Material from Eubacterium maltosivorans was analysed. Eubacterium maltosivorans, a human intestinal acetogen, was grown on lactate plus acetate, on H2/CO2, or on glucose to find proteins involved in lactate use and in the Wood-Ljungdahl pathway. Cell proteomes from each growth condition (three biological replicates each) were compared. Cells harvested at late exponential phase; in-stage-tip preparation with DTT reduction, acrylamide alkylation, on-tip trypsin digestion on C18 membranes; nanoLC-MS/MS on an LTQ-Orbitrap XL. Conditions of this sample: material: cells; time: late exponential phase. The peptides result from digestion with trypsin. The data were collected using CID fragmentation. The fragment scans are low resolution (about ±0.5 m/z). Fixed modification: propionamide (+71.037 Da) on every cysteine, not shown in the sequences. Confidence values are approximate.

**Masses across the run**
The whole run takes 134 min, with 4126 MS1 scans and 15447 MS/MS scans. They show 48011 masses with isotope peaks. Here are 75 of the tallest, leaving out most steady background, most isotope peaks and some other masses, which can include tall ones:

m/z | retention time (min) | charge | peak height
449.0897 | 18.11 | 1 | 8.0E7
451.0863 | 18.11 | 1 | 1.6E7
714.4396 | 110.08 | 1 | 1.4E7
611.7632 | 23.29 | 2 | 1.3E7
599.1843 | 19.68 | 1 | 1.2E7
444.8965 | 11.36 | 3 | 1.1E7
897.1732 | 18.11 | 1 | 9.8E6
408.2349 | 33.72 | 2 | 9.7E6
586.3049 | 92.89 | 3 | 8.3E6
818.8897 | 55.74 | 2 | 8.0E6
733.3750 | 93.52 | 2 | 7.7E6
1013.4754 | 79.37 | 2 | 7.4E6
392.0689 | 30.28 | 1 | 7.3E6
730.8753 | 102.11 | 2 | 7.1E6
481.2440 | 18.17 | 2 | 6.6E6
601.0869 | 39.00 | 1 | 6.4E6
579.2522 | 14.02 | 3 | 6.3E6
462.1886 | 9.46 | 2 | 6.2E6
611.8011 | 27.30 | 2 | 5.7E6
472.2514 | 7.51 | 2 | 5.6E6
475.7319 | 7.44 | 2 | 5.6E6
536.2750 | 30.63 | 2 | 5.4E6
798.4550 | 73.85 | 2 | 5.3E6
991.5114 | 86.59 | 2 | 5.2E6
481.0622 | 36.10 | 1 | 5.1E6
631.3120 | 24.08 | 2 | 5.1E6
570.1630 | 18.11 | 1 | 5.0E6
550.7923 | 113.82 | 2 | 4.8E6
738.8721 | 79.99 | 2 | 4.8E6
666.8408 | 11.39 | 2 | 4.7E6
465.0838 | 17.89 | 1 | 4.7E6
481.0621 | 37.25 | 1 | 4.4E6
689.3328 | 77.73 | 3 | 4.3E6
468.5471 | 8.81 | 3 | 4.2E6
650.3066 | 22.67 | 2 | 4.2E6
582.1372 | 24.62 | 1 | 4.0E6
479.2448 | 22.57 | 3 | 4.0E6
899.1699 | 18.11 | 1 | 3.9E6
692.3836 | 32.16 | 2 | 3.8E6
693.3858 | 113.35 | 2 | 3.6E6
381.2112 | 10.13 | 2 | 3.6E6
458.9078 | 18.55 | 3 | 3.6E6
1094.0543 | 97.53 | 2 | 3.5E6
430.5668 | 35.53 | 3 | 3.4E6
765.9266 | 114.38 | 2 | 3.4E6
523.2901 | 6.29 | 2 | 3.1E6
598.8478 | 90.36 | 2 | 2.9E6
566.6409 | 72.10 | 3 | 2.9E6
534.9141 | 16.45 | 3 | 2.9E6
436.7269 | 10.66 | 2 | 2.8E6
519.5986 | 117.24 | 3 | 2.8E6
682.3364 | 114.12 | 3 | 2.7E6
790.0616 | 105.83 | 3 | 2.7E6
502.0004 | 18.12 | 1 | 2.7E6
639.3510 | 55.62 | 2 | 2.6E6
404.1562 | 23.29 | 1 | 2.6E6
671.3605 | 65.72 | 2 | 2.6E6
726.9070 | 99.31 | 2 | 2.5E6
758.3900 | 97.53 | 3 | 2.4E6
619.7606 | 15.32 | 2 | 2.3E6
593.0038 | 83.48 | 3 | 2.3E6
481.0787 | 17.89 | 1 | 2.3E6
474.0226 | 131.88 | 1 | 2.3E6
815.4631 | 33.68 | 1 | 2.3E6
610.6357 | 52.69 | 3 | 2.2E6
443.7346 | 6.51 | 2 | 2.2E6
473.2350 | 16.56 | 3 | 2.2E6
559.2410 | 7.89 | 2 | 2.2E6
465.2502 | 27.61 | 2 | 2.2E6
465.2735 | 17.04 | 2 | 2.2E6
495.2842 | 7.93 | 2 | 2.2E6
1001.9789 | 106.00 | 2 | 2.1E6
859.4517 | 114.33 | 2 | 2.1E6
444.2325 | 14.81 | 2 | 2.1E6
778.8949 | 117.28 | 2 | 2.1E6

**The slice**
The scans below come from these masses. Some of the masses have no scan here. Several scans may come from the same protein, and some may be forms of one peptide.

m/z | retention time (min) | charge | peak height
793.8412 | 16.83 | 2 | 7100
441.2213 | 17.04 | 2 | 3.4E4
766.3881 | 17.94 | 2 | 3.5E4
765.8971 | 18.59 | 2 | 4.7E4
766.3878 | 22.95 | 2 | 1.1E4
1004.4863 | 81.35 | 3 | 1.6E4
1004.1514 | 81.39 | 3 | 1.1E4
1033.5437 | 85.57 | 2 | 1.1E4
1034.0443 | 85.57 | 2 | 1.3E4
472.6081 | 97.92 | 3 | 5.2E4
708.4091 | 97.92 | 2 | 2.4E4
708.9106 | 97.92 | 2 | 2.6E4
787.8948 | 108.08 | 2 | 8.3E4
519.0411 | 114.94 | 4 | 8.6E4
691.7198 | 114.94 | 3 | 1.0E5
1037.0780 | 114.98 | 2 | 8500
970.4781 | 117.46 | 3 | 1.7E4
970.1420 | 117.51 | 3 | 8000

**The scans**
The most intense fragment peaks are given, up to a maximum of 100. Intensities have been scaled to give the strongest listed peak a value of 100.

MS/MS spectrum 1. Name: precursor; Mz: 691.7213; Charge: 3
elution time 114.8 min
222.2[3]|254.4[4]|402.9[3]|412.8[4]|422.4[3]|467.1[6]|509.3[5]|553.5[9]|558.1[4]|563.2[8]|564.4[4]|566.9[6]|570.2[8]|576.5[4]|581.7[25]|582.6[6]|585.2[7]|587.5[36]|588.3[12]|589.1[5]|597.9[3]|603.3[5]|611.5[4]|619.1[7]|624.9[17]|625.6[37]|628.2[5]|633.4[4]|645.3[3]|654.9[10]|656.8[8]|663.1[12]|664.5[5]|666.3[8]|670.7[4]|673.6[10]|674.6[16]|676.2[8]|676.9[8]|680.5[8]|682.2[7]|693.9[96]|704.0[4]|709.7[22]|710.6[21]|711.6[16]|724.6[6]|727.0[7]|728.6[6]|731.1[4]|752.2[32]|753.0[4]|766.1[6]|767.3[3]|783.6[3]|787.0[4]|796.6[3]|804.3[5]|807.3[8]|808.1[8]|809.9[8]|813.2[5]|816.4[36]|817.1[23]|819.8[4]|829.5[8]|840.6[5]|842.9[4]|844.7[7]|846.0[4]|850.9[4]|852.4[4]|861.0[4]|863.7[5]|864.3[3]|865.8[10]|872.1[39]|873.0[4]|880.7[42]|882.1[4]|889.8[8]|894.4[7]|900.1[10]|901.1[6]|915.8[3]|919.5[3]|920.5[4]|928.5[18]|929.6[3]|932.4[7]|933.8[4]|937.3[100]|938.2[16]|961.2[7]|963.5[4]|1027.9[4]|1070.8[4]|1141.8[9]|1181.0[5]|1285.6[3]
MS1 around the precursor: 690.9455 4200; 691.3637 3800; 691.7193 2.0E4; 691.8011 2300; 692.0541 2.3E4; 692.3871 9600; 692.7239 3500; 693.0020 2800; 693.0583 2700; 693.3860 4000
Explained peaks: 563.2: y5, 676.2: y6, 932.4: y8, 752.2: y13(2+), 816.4: y14(2+), 880.7: y15(2+), 937.3: y16(2+), 663.1: y17(3+), 1141.8: b10, 587.5: y10(2+) or y15(3+), 564.4: y5 M+1
Likeliest peptide: SLLQETLDKIQKIDETAK [firm, 99%]
From: Nicotinate-nucleotide--dimethylbenzimidazole phosphoribosyltransferase (cobT, A0A4P9CBV6)

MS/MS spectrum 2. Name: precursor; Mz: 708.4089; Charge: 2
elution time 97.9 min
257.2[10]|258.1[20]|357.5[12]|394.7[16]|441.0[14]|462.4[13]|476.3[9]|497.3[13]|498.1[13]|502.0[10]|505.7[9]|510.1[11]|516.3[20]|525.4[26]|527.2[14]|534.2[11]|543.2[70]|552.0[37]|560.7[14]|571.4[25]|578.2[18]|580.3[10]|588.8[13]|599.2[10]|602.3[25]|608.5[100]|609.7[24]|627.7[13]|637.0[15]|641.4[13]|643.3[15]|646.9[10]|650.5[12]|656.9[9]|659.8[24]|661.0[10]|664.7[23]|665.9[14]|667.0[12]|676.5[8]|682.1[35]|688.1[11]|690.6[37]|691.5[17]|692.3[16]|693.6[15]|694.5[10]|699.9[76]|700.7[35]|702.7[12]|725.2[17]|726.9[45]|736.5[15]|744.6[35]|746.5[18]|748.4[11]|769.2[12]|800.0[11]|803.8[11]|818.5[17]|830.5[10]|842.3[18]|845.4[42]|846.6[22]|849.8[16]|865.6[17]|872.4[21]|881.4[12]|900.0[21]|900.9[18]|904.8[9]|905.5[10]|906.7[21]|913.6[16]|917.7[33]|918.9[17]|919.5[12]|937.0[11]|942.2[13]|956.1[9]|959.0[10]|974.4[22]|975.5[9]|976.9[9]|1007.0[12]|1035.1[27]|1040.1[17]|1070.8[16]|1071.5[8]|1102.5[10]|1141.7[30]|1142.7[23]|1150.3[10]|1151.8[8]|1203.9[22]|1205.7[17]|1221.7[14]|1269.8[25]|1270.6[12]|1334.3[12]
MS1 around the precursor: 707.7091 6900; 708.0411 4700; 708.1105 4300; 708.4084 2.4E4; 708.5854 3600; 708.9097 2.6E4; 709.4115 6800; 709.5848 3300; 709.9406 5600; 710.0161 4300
Relative to scan 1, this peptide measures about 657.34 Da lighter. Recurring here: that scan's b10. Moved by the same mass, divided by the ion's charge: that scan's y15(2+) to 552.0 (y9(2+) here), y16(2+) to 608.5 (y10(2+) here).
Explained peaks: 516.3: y4, 744.6: y6, 845.4: y7, 974.4: y8, 1102.5: y9, 552.0: y9(2+), 608.5: y10(2+), 571.4: b5, 1141.7: b10, 1269.8: b11, 257.2: y2-H2O, 975.5: y8 M+1, 1142.7: b10 M+1, 1270.6: b11 M+1
Likeliest peptide: SLLQETLDKIQK [firm, 99%]
From: Nicotinate-nucleotide--dimethylbenzimidazole phosphoribosyltransferase (cobT, A0A4P9CBV6)

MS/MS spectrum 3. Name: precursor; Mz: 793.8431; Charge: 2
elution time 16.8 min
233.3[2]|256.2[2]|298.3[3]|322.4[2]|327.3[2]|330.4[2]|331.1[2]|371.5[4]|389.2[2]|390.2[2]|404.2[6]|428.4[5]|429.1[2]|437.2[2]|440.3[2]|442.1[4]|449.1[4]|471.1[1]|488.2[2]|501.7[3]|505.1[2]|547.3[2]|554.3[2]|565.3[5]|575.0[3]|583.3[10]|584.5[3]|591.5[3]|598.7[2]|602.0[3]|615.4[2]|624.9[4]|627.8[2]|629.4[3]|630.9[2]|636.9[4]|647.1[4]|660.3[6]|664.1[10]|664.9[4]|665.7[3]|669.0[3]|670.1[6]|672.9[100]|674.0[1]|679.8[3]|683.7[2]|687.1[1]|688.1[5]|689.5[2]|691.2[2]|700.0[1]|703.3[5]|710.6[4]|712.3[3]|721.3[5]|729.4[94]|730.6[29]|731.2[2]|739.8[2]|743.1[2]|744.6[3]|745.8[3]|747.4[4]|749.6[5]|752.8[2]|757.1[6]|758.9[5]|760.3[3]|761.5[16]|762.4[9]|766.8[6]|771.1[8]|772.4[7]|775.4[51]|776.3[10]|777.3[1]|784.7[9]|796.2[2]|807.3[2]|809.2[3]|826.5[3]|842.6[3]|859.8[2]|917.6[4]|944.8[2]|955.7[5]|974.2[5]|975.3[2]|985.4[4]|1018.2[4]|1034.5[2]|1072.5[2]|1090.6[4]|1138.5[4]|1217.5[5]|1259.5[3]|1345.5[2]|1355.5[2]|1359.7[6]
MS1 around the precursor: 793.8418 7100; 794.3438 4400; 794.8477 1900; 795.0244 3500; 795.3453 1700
Explained peaks: 761.5: y6, 672.9: y12(2+), 826.5: b8, 664.1: y12-H2O(2+), 437.2: b4-H2O, 784.7: precursor-H2O(2+), 762.4: y6 M+1
Likeliest peptide: LEPDNTGVCTDQHS [good, 90%]
From: Homoserine kinase (thrB, A0A4P9C740)

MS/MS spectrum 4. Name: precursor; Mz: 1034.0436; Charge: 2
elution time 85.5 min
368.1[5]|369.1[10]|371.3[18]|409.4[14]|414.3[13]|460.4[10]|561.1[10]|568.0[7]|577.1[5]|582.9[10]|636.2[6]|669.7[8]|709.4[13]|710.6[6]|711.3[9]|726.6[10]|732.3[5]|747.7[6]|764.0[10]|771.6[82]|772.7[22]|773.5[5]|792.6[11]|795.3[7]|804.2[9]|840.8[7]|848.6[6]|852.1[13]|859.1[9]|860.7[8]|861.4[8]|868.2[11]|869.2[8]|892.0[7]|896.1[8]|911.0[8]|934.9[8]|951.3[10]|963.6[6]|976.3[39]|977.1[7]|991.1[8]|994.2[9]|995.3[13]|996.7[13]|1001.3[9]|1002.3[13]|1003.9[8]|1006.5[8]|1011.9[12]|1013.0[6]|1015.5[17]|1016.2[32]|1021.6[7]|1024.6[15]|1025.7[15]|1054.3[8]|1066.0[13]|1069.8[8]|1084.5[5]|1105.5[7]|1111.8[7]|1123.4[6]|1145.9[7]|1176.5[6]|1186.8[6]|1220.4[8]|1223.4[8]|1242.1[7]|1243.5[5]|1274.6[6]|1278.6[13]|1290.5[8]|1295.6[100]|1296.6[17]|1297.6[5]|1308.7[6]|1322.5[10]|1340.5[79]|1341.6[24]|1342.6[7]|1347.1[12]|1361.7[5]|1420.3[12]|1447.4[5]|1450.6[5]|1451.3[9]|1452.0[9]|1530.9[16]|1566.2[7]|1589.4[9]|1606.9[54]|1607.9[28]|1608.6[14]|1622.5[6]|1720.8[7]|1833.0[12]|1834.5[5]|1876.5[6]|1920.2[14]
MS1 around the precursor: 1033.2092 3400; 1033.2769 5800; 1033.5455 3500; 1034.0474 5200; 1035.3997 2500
Explained peaks: 460.4: y4, 771.6: y7, 1340.5: y12, 848.6: y15(2+), 976.3: y18(2+), 371.3: b4, 726.6: b7, 1295.6: b12, 1606.9: b15, 804.2: b15(2+), 860.7: b16(2+), 1833.0: b17, 1920.2: b18, 1111.8: y10-NH3, 709.4: b7-NH3, 1278.6: b12-NH3, 1024.6: precursor-H2O(2+), 772.7: y7 M+1, 1296.6: b12 M+1, 1341.6: y12 M+1, 1607.9: b15 M+1
Likeliest peptide: DAIALNQPDKNDPVDILSK as its M+1 isotope [firm, 98%]
From: Nicotinate-nucleotide--dimethylbenzimidazole phosphoribosyltransferase (cobT, A0A4P9CBV6)

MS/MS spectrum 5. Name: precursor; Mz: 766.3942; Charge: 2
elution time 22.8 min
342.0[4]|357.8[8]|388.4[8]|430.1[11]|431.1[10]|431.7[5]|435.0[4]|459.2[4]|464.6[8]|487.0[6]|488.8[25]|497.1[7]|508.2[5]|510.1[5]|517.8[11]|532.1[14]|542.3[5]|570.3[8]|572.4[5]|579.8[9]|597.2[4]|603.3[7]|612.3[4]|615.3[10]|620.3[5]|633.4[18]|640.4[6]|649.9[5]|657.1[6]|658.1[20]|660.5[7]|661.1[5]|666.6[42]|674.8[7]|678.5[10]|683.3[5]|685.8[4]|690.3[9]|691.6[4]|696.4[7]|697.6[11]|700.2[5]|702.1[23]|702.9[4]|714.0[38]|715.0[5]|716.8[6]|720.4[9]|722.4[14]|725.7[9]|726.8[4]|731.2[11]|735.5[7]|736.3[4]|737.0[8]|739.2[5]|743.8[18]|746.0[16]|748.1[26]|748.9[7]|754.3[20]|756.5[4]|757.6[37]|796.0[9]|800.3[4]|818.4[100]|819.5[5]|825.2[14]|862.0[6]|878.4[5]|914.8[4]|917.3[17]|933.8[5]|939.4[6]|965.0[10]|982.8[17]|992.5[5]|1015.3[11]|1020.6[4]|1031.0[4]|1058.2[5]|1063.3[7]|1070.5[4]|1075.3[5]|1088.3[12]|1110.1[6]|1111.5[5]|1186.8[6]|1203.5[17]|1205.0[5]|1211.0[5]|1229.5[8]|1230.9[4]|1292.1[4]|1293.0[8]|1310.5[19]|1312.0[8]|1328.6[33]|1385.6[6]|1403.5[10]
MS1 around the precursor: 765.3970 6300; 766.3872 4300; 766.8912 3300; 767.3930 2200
Explained peaks: 532.1: y6, 633.4: y7, 690.3: y8, 818.4: y10, 917.3: y11, 1088.3: y13, 1203.5: y14, 666.6: y15(2+), 714.0: b7, 1229.5: b14, 1328.6: b15, 1385.6: b16, 800.3: y10-H2O, 1070.5: y13-H2O, 597.2: b6-H2O, 754.3: b8-NH3, 825.2: b9-NH3, 1111.5: b13-NH3, 1310.5: b15-H2O, 615.3: b6 or y7-H2O, 757.6: precursor-H2O(2+), 715.0: b7 M+1, 819.5: y10 M+1
Likeliest peptide: SIQN(+0.98)GNVGAGTGATVGK [firm, 98%]
From: Peptidase S58 family protein (CPZ25_009640, A0A2A5T8F0)

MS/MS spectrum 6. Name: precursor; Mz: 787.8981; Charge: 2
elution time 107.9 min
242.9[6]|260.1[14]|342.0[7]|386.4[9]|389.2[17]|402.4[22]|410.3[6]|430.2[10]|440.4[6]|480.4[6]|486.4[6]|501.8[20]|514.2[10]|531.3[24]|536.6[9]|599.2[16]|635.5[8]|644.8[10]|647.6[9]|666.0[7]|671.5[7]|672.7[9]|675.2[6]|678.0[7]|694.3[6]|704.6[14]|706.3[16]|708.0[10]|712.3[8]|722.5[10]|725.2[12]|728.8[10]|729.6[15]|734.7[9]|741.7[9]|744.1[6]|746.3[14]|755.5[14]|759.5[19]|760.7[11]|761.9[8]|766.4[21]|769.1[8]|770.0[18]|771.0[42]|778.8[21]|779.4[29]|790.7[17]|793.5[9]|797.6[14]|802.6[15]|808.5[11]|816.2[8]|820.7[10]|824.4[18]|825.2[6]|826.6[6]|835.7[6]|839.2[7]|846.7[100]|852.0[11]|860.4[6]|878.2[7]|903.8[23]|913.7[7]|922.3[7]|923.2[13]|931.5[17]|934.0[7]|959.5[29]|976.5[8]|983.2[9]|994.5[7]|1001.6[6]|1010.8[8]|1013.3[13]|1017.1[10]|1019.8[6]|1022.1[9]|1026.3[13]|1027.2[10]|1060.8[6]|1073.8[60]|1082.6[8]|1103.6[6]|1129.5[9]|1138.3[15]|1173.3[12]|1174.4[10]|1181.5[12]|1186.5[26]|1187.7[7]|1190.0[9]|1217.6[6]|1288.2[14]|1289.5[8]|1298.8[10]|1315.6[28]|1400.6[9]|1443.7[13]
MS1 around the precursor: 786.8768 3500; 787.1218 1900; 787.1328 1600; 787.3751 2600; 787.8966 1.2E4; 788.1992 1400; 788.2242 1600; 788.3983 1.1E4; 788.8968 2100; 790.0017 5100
Explained peaks: 402.4: y3, 531.3: y4, 759.5: y6, 846.7: y7, 959.5: y8, 480.4: y8(2+), 1073.8: y9, 1186.5: y10, 1315.6: y11, 1443.7: y12, 722.5: y12(2+), 260.1: b2, 389.2: b3, 729.6: b6, 931.5: b8, 1400.6: b12, 514.2: y4-NH3, 242.9: b2-NH3, 599.2: b5-NH3, 712.3: b6-NH3, 1187.7: y10 M+1
Likeliest peptide: MQEINLSDIENIR [firm, 99%]
From: Peptidase S58 family protein (CPZ25_009640, A0A2A5T8F0)

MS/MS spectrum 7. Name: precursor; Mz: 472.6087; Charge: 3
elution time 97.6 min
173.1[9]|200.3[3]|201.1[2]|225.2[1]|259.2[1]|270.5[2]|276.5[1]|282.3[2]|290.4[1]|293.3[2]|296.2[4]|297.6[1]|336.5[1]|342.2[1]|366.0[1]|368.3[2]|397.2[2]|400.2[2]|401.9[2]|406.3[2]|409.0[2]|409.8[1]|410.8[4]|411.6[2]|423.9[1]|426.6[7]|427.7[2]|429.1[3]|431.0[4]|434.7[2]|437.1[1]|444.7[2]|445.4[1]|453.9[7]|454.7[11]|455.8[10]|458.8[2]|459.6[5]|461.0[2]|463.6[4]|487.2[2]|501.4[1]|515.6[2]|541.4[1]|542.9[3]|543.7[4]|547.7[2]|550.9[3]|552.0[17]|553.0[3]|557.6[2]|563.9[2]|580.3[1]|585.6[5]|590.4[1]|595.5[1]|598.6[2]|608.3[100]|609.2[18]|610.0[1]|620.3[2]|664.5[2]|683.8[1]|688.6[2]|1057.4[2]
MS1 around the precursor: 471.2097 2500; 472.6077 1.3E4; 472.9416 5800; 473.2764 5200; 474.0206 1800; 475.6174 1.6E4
Explained peaks: 552.0: y9(2+), 608.3: y10(2+), 542.9: y9-H2O(2+), 296.2: b3-H2O, 173.1: a2
Likeliest peptide: SLLQETLDKIQK [good, 90%]
From: Nicotinate-nucleotide--dimethylbenzimidazole phosphoribosyltransferase (cobT, A0A4P9CBV6)

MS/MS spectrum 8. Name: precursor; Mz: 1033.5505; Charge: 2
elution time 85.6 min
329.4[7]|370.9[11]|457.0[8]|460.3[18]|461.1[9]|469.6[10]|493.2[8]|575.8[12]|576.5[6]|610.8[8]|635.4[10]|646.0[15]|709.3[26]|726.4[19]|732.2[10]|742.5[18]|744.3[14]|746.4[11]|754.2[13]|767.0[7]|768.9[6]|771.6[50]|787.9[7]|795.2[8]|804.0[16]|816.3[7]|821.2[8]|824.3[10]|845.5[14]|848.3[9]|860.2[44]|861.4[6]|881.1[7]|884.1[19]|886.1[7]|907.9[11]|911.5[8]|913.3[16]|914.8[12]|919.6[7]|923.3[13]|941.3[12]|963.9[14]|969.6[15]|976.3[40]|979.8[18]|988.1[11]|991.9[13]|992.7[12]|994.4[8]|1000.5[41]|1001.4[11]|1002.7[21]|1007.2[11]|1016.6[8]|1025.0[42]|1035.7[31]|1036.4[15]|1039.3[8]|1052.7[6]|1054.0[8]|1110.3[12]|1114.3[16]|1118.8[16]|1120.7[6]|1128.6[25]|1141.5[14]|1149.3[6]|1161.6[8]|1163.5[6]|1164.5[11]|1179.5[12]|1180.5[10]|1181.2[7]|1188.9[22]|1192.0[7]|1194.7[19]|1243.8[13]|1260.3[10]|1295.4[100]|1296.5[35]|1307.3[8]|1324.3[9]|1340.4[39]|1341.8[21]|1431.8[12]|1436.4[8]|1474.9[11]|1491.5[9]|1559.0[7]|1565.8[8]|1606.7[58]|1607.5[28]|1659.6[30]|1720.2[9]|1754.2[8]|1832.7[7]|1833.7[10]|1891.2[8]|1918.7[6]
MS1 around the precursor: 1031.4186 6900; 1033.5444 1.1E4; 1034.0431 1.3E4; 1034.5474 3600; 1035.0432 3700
Explained peaks: 460.3: y4, 771.6: y7, 1000.5: y9, 1128.6: y10, 1243.8: y11, 848.3: y15(2+), 884.1: y16(2+), 976.3: y18(2+), 726.4: b7, 1295.4: b12, 746.4: b14(2+), 1606.7: b15, 804.0: b15(2+), 1565.8: y14-NH3, 709.3: b7-NH3, 1163.5: b11-NH3, 1001.4: y9 M+1, 1296.5: b12 M+1, 1607.5: b15 M+1
Likeliest peptide: DAIALNQPDKNDPVDILSK [firm, 99%]
From: Nicotinate-nucleotide--dimethylbenzimidazole phosphoribosyltransferase (cobT, A0A4P9CBV6)

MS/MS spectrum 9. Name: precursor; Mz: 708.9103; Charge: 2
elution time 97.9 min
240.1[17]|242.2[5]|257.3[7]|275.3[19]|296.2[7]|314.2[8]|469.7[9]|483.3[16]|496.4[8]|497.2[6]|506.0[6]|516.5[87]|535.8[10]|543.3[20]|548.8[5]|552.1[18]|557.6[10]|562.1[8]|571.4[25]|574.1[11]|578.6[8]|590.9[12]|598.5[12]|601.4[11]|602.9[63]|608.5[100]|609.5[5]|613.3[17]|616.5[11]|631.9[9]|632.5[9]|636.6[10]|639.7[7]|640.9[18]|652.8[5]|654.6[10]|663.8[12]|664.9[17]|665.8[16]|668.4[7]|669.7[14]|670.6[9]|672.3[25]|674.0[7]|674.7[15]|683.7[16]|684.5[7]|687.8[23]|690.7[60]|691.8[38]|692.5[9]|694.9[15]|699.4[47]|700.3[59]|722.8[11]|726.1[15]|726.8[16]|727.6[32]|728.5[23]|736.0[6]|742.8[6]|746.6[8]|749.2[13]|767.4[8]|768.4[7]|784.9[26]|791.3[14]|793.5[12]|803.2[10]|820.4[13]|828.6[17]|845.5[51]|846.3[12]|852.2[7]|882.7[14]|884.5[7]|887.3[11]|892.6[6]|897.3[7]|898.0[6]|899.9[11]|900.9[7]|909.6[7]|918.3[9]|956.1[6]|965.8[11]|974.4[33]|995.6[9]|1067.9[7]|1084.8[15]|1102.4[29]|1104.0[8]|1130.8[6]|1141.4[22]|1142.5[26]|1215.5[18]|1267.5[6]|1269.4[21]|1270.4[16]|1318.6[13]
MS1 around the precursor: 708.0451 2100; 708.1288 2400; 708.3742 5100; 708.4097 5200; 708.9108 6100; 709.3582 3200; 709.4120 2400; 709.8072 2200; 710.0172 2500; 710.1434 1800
Explained peaks: 275.3: y2, 516.5: y4, 845.5: y7, 974.4: y8, 1102.4: y9, 1215.5: y10, 608.5: y10(2+), 664.9: y11(2+), 314.2: b3, 571.4: b5, 672.3: b6, 1141.4: b10, 613.3: y5-H2O, 296.2: b3-H2O, 767.4: b7-H2O, 543.3: a5, 699.4: precursor-H2O(2+), 700.3: precursor-NH3(2+)
Likeliest peptide: SLLQETLDKIQK as its M+1 isotope [firm, 99%]
From: Nicotinate-nucleotide--dimethylbenzimidazole phosphoribosyltransferase (cobT, A0A4P9CBV6)

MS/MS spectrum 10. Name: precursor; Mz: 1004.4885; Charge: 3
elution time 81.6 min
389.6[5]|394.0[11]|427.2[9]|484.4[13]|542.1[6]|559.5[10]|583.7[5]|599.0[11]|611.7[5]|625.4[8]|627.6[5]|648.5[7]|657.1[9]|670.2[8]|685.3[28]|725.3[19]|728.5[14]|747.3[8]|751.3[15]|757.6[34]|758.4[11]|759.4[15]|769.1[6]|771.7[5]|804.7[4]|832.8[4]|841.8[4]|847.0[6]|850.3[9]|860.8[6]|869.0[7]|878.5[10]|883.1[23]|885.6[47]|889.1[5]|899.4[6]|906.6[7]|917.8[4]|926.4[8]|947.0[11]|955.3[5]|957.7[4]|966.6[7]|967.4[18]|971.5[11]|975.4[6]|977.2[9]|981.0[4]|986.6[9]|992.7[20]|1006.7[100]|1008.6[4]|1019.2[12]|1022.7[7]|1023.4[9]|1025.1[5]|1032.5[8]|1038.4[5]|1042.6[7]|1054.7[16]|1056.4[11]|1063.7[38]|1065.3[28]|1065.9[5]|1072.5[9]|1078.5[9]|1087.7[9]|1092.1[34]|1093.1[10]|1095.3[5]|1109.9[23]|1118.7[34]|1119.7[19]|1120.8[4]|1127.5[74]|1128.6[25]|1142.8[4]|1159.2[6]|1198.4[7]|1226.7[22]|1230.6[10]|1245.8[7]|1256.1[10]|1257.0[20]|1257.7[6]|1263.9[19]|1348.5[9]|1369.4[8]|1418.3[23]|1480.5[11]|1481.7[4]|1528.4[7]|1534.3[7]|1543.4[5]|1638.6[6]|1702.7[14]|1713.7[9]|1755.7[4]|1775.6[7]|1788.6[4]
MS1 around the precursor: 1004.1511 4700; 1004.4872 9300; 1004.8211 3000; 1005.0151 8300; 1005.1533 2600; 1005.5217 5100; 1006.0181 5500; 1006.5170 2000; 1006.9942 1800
Explained peaks: 559.5: y5, 757.6: y7, 885.6: y9, 1142.8: y11, 957.7: y18(2+), 1065.3: y21(2+), 1063.7: b20(2+), 1092.1: b21(2+), 1127.5: b22(2+), 1226.7: b24(2+), 1369.4: b27(2+), 484.4: y4-H2O, 1054.7: b20-H2O(2+), 1118.7: b22-H2O(2+), 758.4: y7 M+1
Likeliest peptide: IGHAQDMEGGTGCTVIINEQGAPTGLDVR as its M+1 isotope [good, 90%]
From: Peptidase S58 family protein (CPZ25_009640, A0A2A5T8F0)

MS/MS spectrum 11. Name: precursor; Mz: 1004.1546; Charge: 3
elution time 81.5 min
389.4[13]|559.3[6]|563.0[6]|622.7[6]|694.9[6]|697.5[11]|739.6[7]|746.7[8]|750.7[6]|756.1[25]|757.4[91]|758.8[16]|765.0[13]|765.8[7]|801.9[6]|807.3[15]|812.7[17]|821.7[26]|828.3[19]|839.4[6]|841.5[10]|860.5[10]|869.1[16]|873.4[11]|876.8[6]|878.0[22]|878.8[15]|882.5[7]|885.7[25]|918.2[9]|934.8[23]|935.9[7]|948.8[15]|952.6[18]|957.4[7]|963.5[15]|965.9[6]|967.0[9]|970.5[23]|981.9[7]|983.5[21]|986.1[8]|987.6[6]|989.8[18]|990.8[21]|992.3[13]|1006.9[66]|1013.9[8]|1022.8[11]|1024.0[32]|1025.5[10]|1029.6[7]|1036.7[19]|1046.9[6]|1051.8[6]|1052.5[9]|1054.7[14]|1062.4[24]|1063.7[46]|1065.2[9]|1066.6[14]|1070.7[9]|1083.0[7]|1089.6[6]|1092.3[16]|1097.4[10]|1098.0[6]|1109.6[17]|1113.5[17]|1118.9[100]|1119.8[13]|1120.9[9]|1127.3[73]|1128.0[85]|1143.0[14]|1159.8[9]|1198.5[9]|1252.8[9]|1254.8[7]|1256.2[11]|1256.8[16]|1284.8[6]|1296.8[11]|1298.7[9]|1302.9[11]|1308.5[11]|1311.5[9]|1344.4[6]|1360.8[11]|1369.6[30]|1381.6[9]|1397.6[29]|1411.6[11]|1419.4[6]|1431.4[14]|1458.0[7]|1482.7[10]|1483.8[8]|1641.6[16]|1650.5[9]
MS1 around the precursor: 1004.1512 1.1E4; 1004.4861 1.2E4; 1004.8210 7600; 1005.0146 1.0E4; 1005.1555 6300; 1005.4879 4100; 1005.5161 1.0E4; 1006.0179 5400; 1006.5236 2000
Explained peaks: 559.3: y5, 757.4: y7, 828.3: y8, 1369.6: y13, 1482.7: y14, 957.4: y18(2+), 1036.7: y20(2+), 1065.2: y21(2+), 1252.8: y24(2+), 882.5: b8, 1097.4: b11, 765.0: b15(2+), 1641.6: b16, 821.7: b16(2+), 878.0: b17(2+), 934.8: b18(2+), 1063.7: b20(2+), 1092.3: b21(2+), 1128.0: b22(2+), 869.1: b17-H2O(2+), 1083.0: b21-H2O(2+), 1118.9: b22-H2O(2+) or b22-NH3(2+), 1311.5: b26(2+) or b13-NH3, 1483.8: y14 M+1
Likeliest peptide: IGHAQDMEGGTGCTVIINEQGAPTGLDVR [firm, 99%]
From: Peptidase S58 family protein (CPZ25_009640, A0A2A5T8F0)

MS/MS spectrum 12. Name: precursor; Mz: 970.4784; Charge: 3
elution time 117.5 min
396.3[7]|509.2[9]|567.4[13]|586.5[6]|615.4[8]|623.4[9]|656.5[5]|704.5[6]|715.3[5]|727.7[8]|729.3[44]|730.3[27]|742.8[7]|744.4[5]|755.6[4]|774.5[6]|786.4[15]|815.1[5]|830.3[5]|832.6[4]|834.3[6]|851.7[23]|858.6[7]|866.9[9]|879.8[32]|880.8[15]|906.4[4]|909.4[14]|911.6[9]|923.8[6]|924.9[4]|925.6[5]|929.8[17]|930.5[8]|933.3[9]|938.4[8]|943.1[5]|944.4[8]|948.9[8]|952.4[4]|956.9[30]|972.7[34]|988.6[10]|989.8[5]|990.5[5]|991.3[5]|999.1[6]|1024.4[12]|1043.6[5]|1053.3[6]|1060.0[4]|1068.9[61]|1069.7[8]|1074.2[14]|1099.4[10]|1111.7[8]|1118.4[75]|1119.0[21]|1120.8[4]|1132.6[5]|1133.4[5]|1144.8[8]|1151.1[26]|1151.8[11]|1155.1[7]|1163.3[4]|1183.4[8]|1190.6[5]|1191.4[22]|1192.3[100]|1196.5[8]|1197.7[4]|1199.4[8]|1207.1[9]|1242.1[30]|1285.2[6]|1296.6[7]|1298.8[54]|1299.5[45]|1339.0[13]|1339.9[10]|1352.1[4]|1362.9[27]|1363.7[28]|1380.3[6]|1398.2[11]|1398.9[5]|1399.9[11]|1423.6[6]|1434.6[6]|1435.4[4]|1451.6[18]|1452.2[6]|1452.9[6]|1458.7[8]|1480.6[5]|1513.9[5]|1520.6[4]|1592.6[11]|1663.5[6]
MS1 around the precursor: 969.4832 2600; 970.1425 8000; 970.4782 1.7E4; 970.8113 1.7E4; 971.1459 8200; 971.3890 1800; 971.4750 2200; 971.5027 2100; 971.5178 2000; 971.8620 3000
Explained peaks: 623.4: y11(2+), 729.3: y13(2+), 786.4: y14(2+), 851.7: y15(2+), 879.8: y16(2+), 929.8: y17(2+), 1068.9: y19(2+), 1118.4: y20(2+), 1191.4: y21(2+), 1298.8: y23(2+), 1362.9: y25(2+), 1398.2: y26(2+), 1451.6: b14, 972.7: b19(2+)
Likeliest peptide: LAGADVFVYDVGMIPDLPADCDAVDKK as its M+1 isotope [firm, 99%]
From: Nicotinate-nucleotide--dimethylbenzimidazole phosphoribosyltransferase (cobT, A0A4P9CBV6)

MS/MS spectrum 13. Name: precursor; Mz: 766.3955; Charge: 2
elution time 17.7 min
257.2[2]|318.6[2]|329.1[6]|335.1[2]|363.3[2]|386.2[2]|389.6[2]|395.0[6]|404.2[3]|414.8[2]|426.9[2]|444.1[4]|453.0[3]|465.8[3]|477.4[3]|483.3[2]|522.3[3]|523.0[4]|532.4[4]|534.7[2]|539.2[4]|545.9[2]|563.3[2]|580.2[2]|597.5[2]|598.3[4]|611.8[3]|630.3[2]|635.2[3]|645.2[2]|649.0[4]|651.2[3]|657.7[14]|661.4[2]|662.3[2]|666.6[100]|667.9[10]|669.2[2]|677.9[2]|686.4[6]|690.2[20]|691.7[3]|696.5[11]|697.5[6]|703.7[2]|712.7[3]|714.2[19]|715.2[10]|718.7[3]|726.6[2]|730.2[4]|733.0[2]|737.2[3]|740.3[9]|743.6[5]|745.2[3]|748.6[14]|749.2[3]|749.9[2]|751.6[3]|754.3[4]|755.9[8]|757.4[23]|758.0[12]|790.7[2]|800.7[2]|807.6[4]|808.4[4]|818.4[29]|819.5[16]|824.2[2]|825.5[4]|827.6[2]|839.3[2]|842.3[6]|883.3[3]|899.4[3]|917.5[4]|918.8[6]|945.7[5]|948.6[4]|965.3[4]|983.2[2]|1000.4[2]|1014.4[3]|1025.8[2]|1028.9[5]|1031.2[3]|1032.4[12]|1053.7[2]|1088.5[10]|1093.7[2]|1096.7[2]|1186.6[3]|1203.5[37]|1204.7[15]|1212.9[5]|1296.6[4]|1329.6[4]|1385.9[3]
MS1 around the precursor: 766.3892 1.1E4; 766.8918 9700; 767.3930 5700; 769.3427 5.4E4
Same precursor as scan 5, but 5 min earlier. The peaks in common include that scan's b7, y6, y8, y10, y11, y13, y14 and y15(2+).
Explained peaks: 404.2: y4, 532.4: y6, 690.2: y8, 818.4: y10, 917.5: y11, 1088.5: y13, 1203.5: y14, 666.6: y15(2+), 329.1: b3, 444.1: b4, 714.2: b7, 842.3: b9, 1000.4: b11, 1186.6: y14-NH3, 598.3: b6-NH3, 754.3: b8-NH3, 686.4: a7, 757.4: precursor-H2O(2+), 715.2: b7 M+1, 819.5: y10 M+1, 1204.7: y14 M+1
Likeliest peptide: SIQN(+0.98)GNVGAGTGATVGK [firm, 99%]
From: Peptidase S58 family protein (CPZ25_009640, A0A2A5T8F0)

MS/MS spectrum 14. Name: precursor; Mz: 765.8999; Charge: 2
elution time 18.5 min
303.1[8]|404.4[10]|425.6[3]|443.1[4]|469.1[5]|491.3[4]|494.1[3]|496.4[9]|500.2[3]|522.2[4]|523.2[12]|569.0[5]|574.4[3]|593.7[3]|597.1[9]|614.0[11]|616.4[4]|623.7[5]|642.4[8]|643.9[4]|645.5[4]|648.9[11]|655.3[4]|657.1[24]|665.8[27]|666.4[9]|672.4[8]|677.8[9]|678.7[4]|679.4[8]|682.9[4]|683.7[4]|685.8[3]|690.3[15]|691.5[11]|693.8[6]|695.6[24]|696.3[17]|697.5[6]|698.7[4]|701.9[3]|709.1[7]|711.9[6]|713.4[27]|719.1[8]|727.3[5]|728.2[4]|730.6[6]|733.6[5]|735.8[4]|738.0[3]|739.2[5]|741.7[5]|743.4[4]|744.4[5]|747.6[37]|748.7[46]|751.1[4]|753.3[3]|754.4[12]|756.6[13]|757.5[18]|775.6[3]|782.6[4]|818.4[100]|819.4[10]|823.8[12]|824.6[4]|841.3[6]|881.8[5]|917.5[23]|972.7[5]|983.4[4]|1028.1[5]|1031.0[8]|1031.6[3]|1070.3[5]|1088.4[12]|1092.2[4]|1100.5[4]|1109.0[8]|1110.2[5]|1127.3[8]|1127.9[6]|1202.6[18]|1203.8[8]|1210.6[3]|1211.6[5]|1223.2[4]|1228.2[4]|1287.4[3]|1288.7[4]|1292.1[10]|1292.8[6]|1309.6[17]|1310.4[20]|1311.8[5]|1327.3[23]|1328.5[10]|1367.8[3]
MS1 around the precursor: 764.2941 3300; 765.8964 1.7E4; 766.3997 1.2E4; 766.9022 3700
Compared with scan 5, the neutral mass is about 0.99 Da lighter. Recurring here: scan 5's y8, y10, y11 and y13.
Explained peaks: 303.1: y3, 404.4: y4, 690.3: y8, 818.4: y10, 917.5: y11, 1031.6: y12, 1088.4: y13, 1202.6: y14, 665.8: y15(2+), 443.1: b4, 500.2: b5, 614.0: b6, 713.4: b7, 841.3: b9, 743.4: y9-H2O, 744.4: y9-NH3, 597.1: b6-NH3, 696.3: b7-NH3, 753.3: b8-NH3, 1210.6: b14-H2O, 1211.6: b14-NH3, 1309.6: b15-H2O, 819.4: y10 M+1, 1203.8: y14 M+1
Likeliest peptide: SIQNGNVGAGTGATVGK [firm, 99%]
From: Peptidase S58 family protein (CPZ25_009640, A0A2A5T8F0)

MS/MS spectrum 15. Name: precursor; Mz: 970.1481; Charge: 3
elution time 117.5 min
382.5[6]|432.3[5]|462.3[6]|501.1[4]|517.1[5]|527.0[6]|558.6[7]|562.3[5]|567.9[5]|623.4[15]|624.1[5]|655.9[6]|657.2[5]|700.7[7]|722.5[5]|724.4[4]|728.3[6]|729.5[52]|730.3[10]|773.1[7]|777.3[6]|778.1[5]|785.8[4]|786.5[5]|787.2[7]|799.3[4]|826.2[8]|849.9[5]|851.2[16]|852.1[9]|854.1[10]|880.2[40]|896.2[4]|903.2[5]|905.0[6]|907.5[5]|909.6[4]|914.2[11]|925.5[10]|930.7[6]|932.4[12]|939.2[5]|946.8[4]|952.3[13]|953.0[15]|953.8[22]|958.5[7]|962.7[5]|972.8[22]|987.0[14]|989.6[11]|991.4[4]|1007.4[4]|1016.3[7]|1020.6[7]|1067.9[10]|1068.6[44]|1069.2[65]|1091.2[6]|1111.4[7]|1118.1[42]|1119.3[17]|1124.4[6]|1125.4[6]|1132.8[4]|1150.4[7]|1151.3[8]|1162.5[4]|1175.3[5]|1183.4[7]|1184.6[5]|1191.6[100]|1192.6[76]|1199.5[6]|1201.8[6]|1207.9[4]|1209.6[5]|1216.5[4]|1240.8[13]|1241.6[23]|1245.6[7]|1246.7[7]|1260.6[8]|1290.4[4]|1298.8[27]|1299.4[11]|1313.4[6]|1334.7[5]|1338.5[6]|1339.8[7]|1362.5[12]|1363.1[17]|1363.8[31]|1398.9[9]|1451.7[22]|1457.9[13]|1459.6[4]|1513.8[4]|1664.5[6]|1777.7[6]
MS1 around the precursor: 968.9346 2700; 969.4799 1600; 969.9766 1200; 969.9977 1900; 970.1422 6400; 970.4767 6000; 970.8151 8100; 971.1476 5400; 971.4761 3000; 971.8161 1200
Explained peaks: 1245.6: y11, 623.4: y11(2+), 1457.9: y13, 729.5: y13(2+), 785.8: y14(2+), 851.2: y15(2+), 880.2: y16(2+), 987.0: y18(2+), 1068.6: y19(2+), 1118.1: y20(2+), 1191.6: y21(2+), 1298.8: y23(2+), 1363.1: y25(2+), 1451.7: b14, 972.8: b19(2+), 1246.7: y11 M+1
Likeliest peptide: LAGADVFVYDVGMIPDLPADCDAVDKK [firm, 99%]
From: Nicotinate-nucleotide--dimethylbenzimidazole phosphoribosyltransferase (cobT, A0A4P9CBV6)

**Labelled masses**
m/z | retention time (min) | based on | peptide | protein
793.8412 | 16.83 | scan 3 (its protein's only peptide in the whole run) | LEPDNTGVCTDQHS | thrB (rests on one peptide)
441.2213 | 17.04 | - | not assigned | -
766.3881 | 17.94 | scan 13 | SIQN(+0.98)GNVGAGTGATVGK | Peptidase S58 family protein (A0A2A5T8F0)
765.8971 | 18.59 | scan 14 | SIQNGNVGAGTGATVGK | Peptidase S58 family protein (A0A2A5T8F0)
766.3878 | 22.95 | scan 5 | SIQN(+0.98)GNVGAGTGATVGK | Peptidase S58 family protein (A0A2A5T8F0)
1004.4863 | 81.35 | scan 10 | IGHAQDMEGGTGCTVIINEQGAPTGLDVR as its M+1 isotope | Peptidase S58 family protein (A0A2A5T8F0)
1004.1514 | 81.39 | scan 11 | IGHAQDMEGGTGCTVIINEQGAPTGLDVR | Peptidase S58 family protein (A0A2A5T8F0)
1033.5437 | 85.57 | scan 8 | DAIALNQPDKNDPVDILSK | cobT
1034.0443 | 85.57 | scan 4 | DAIALNQPDKNDPVDILSK as its M+1 isotope | cobT
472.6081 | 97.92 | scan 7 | SLLQETLDKIQK | cobT
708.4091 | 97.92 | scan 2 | SLLQETLDKIQK | cobT
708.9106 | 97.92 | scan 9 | SLLQETLDKIQK as its M+1 isotope | cobT
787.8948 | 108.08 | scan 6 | MQEINLSDIENIR | Peptidase S58 family protein (A0A2A5T8F0)
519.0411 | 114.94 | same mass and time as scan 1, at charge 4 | SLLQETLDKIQKIDETAK | cobT
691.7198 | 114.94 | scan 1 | SLLQETLDKIQKIDETAK | cobT
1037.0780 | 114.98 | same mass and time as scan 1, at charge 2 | SLLQETLDKIQKIDETAK | cobT
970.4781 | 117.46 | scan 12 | LAGADVFVYDVGMIPDLPADCDAVDKK as its M+1 isotope | cobT
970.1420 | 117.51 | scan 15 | LAGADVFVYDVGMIPDLPADCDAVDKK | cobT

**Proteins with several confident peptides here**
- Scans 1, 2, 4, 7, 8, 9, 12 and 15: 4 peptides of Nicotinate-nucleotide--dimethylbenzimidazole phosphoribosyltransferase (cobT, A0A4P9CBV6). These scans cover residues 2-19, 104-130 and 220-238 of its 350 residues.
- Scans 5, 6, 10, 11, 13 and 14: 3 peptides of Peptidase S58 family protein (CPZ25_009640, A0A2A5T8F0). These scans cover residues 1-42 and 137-153 of its 323 residues.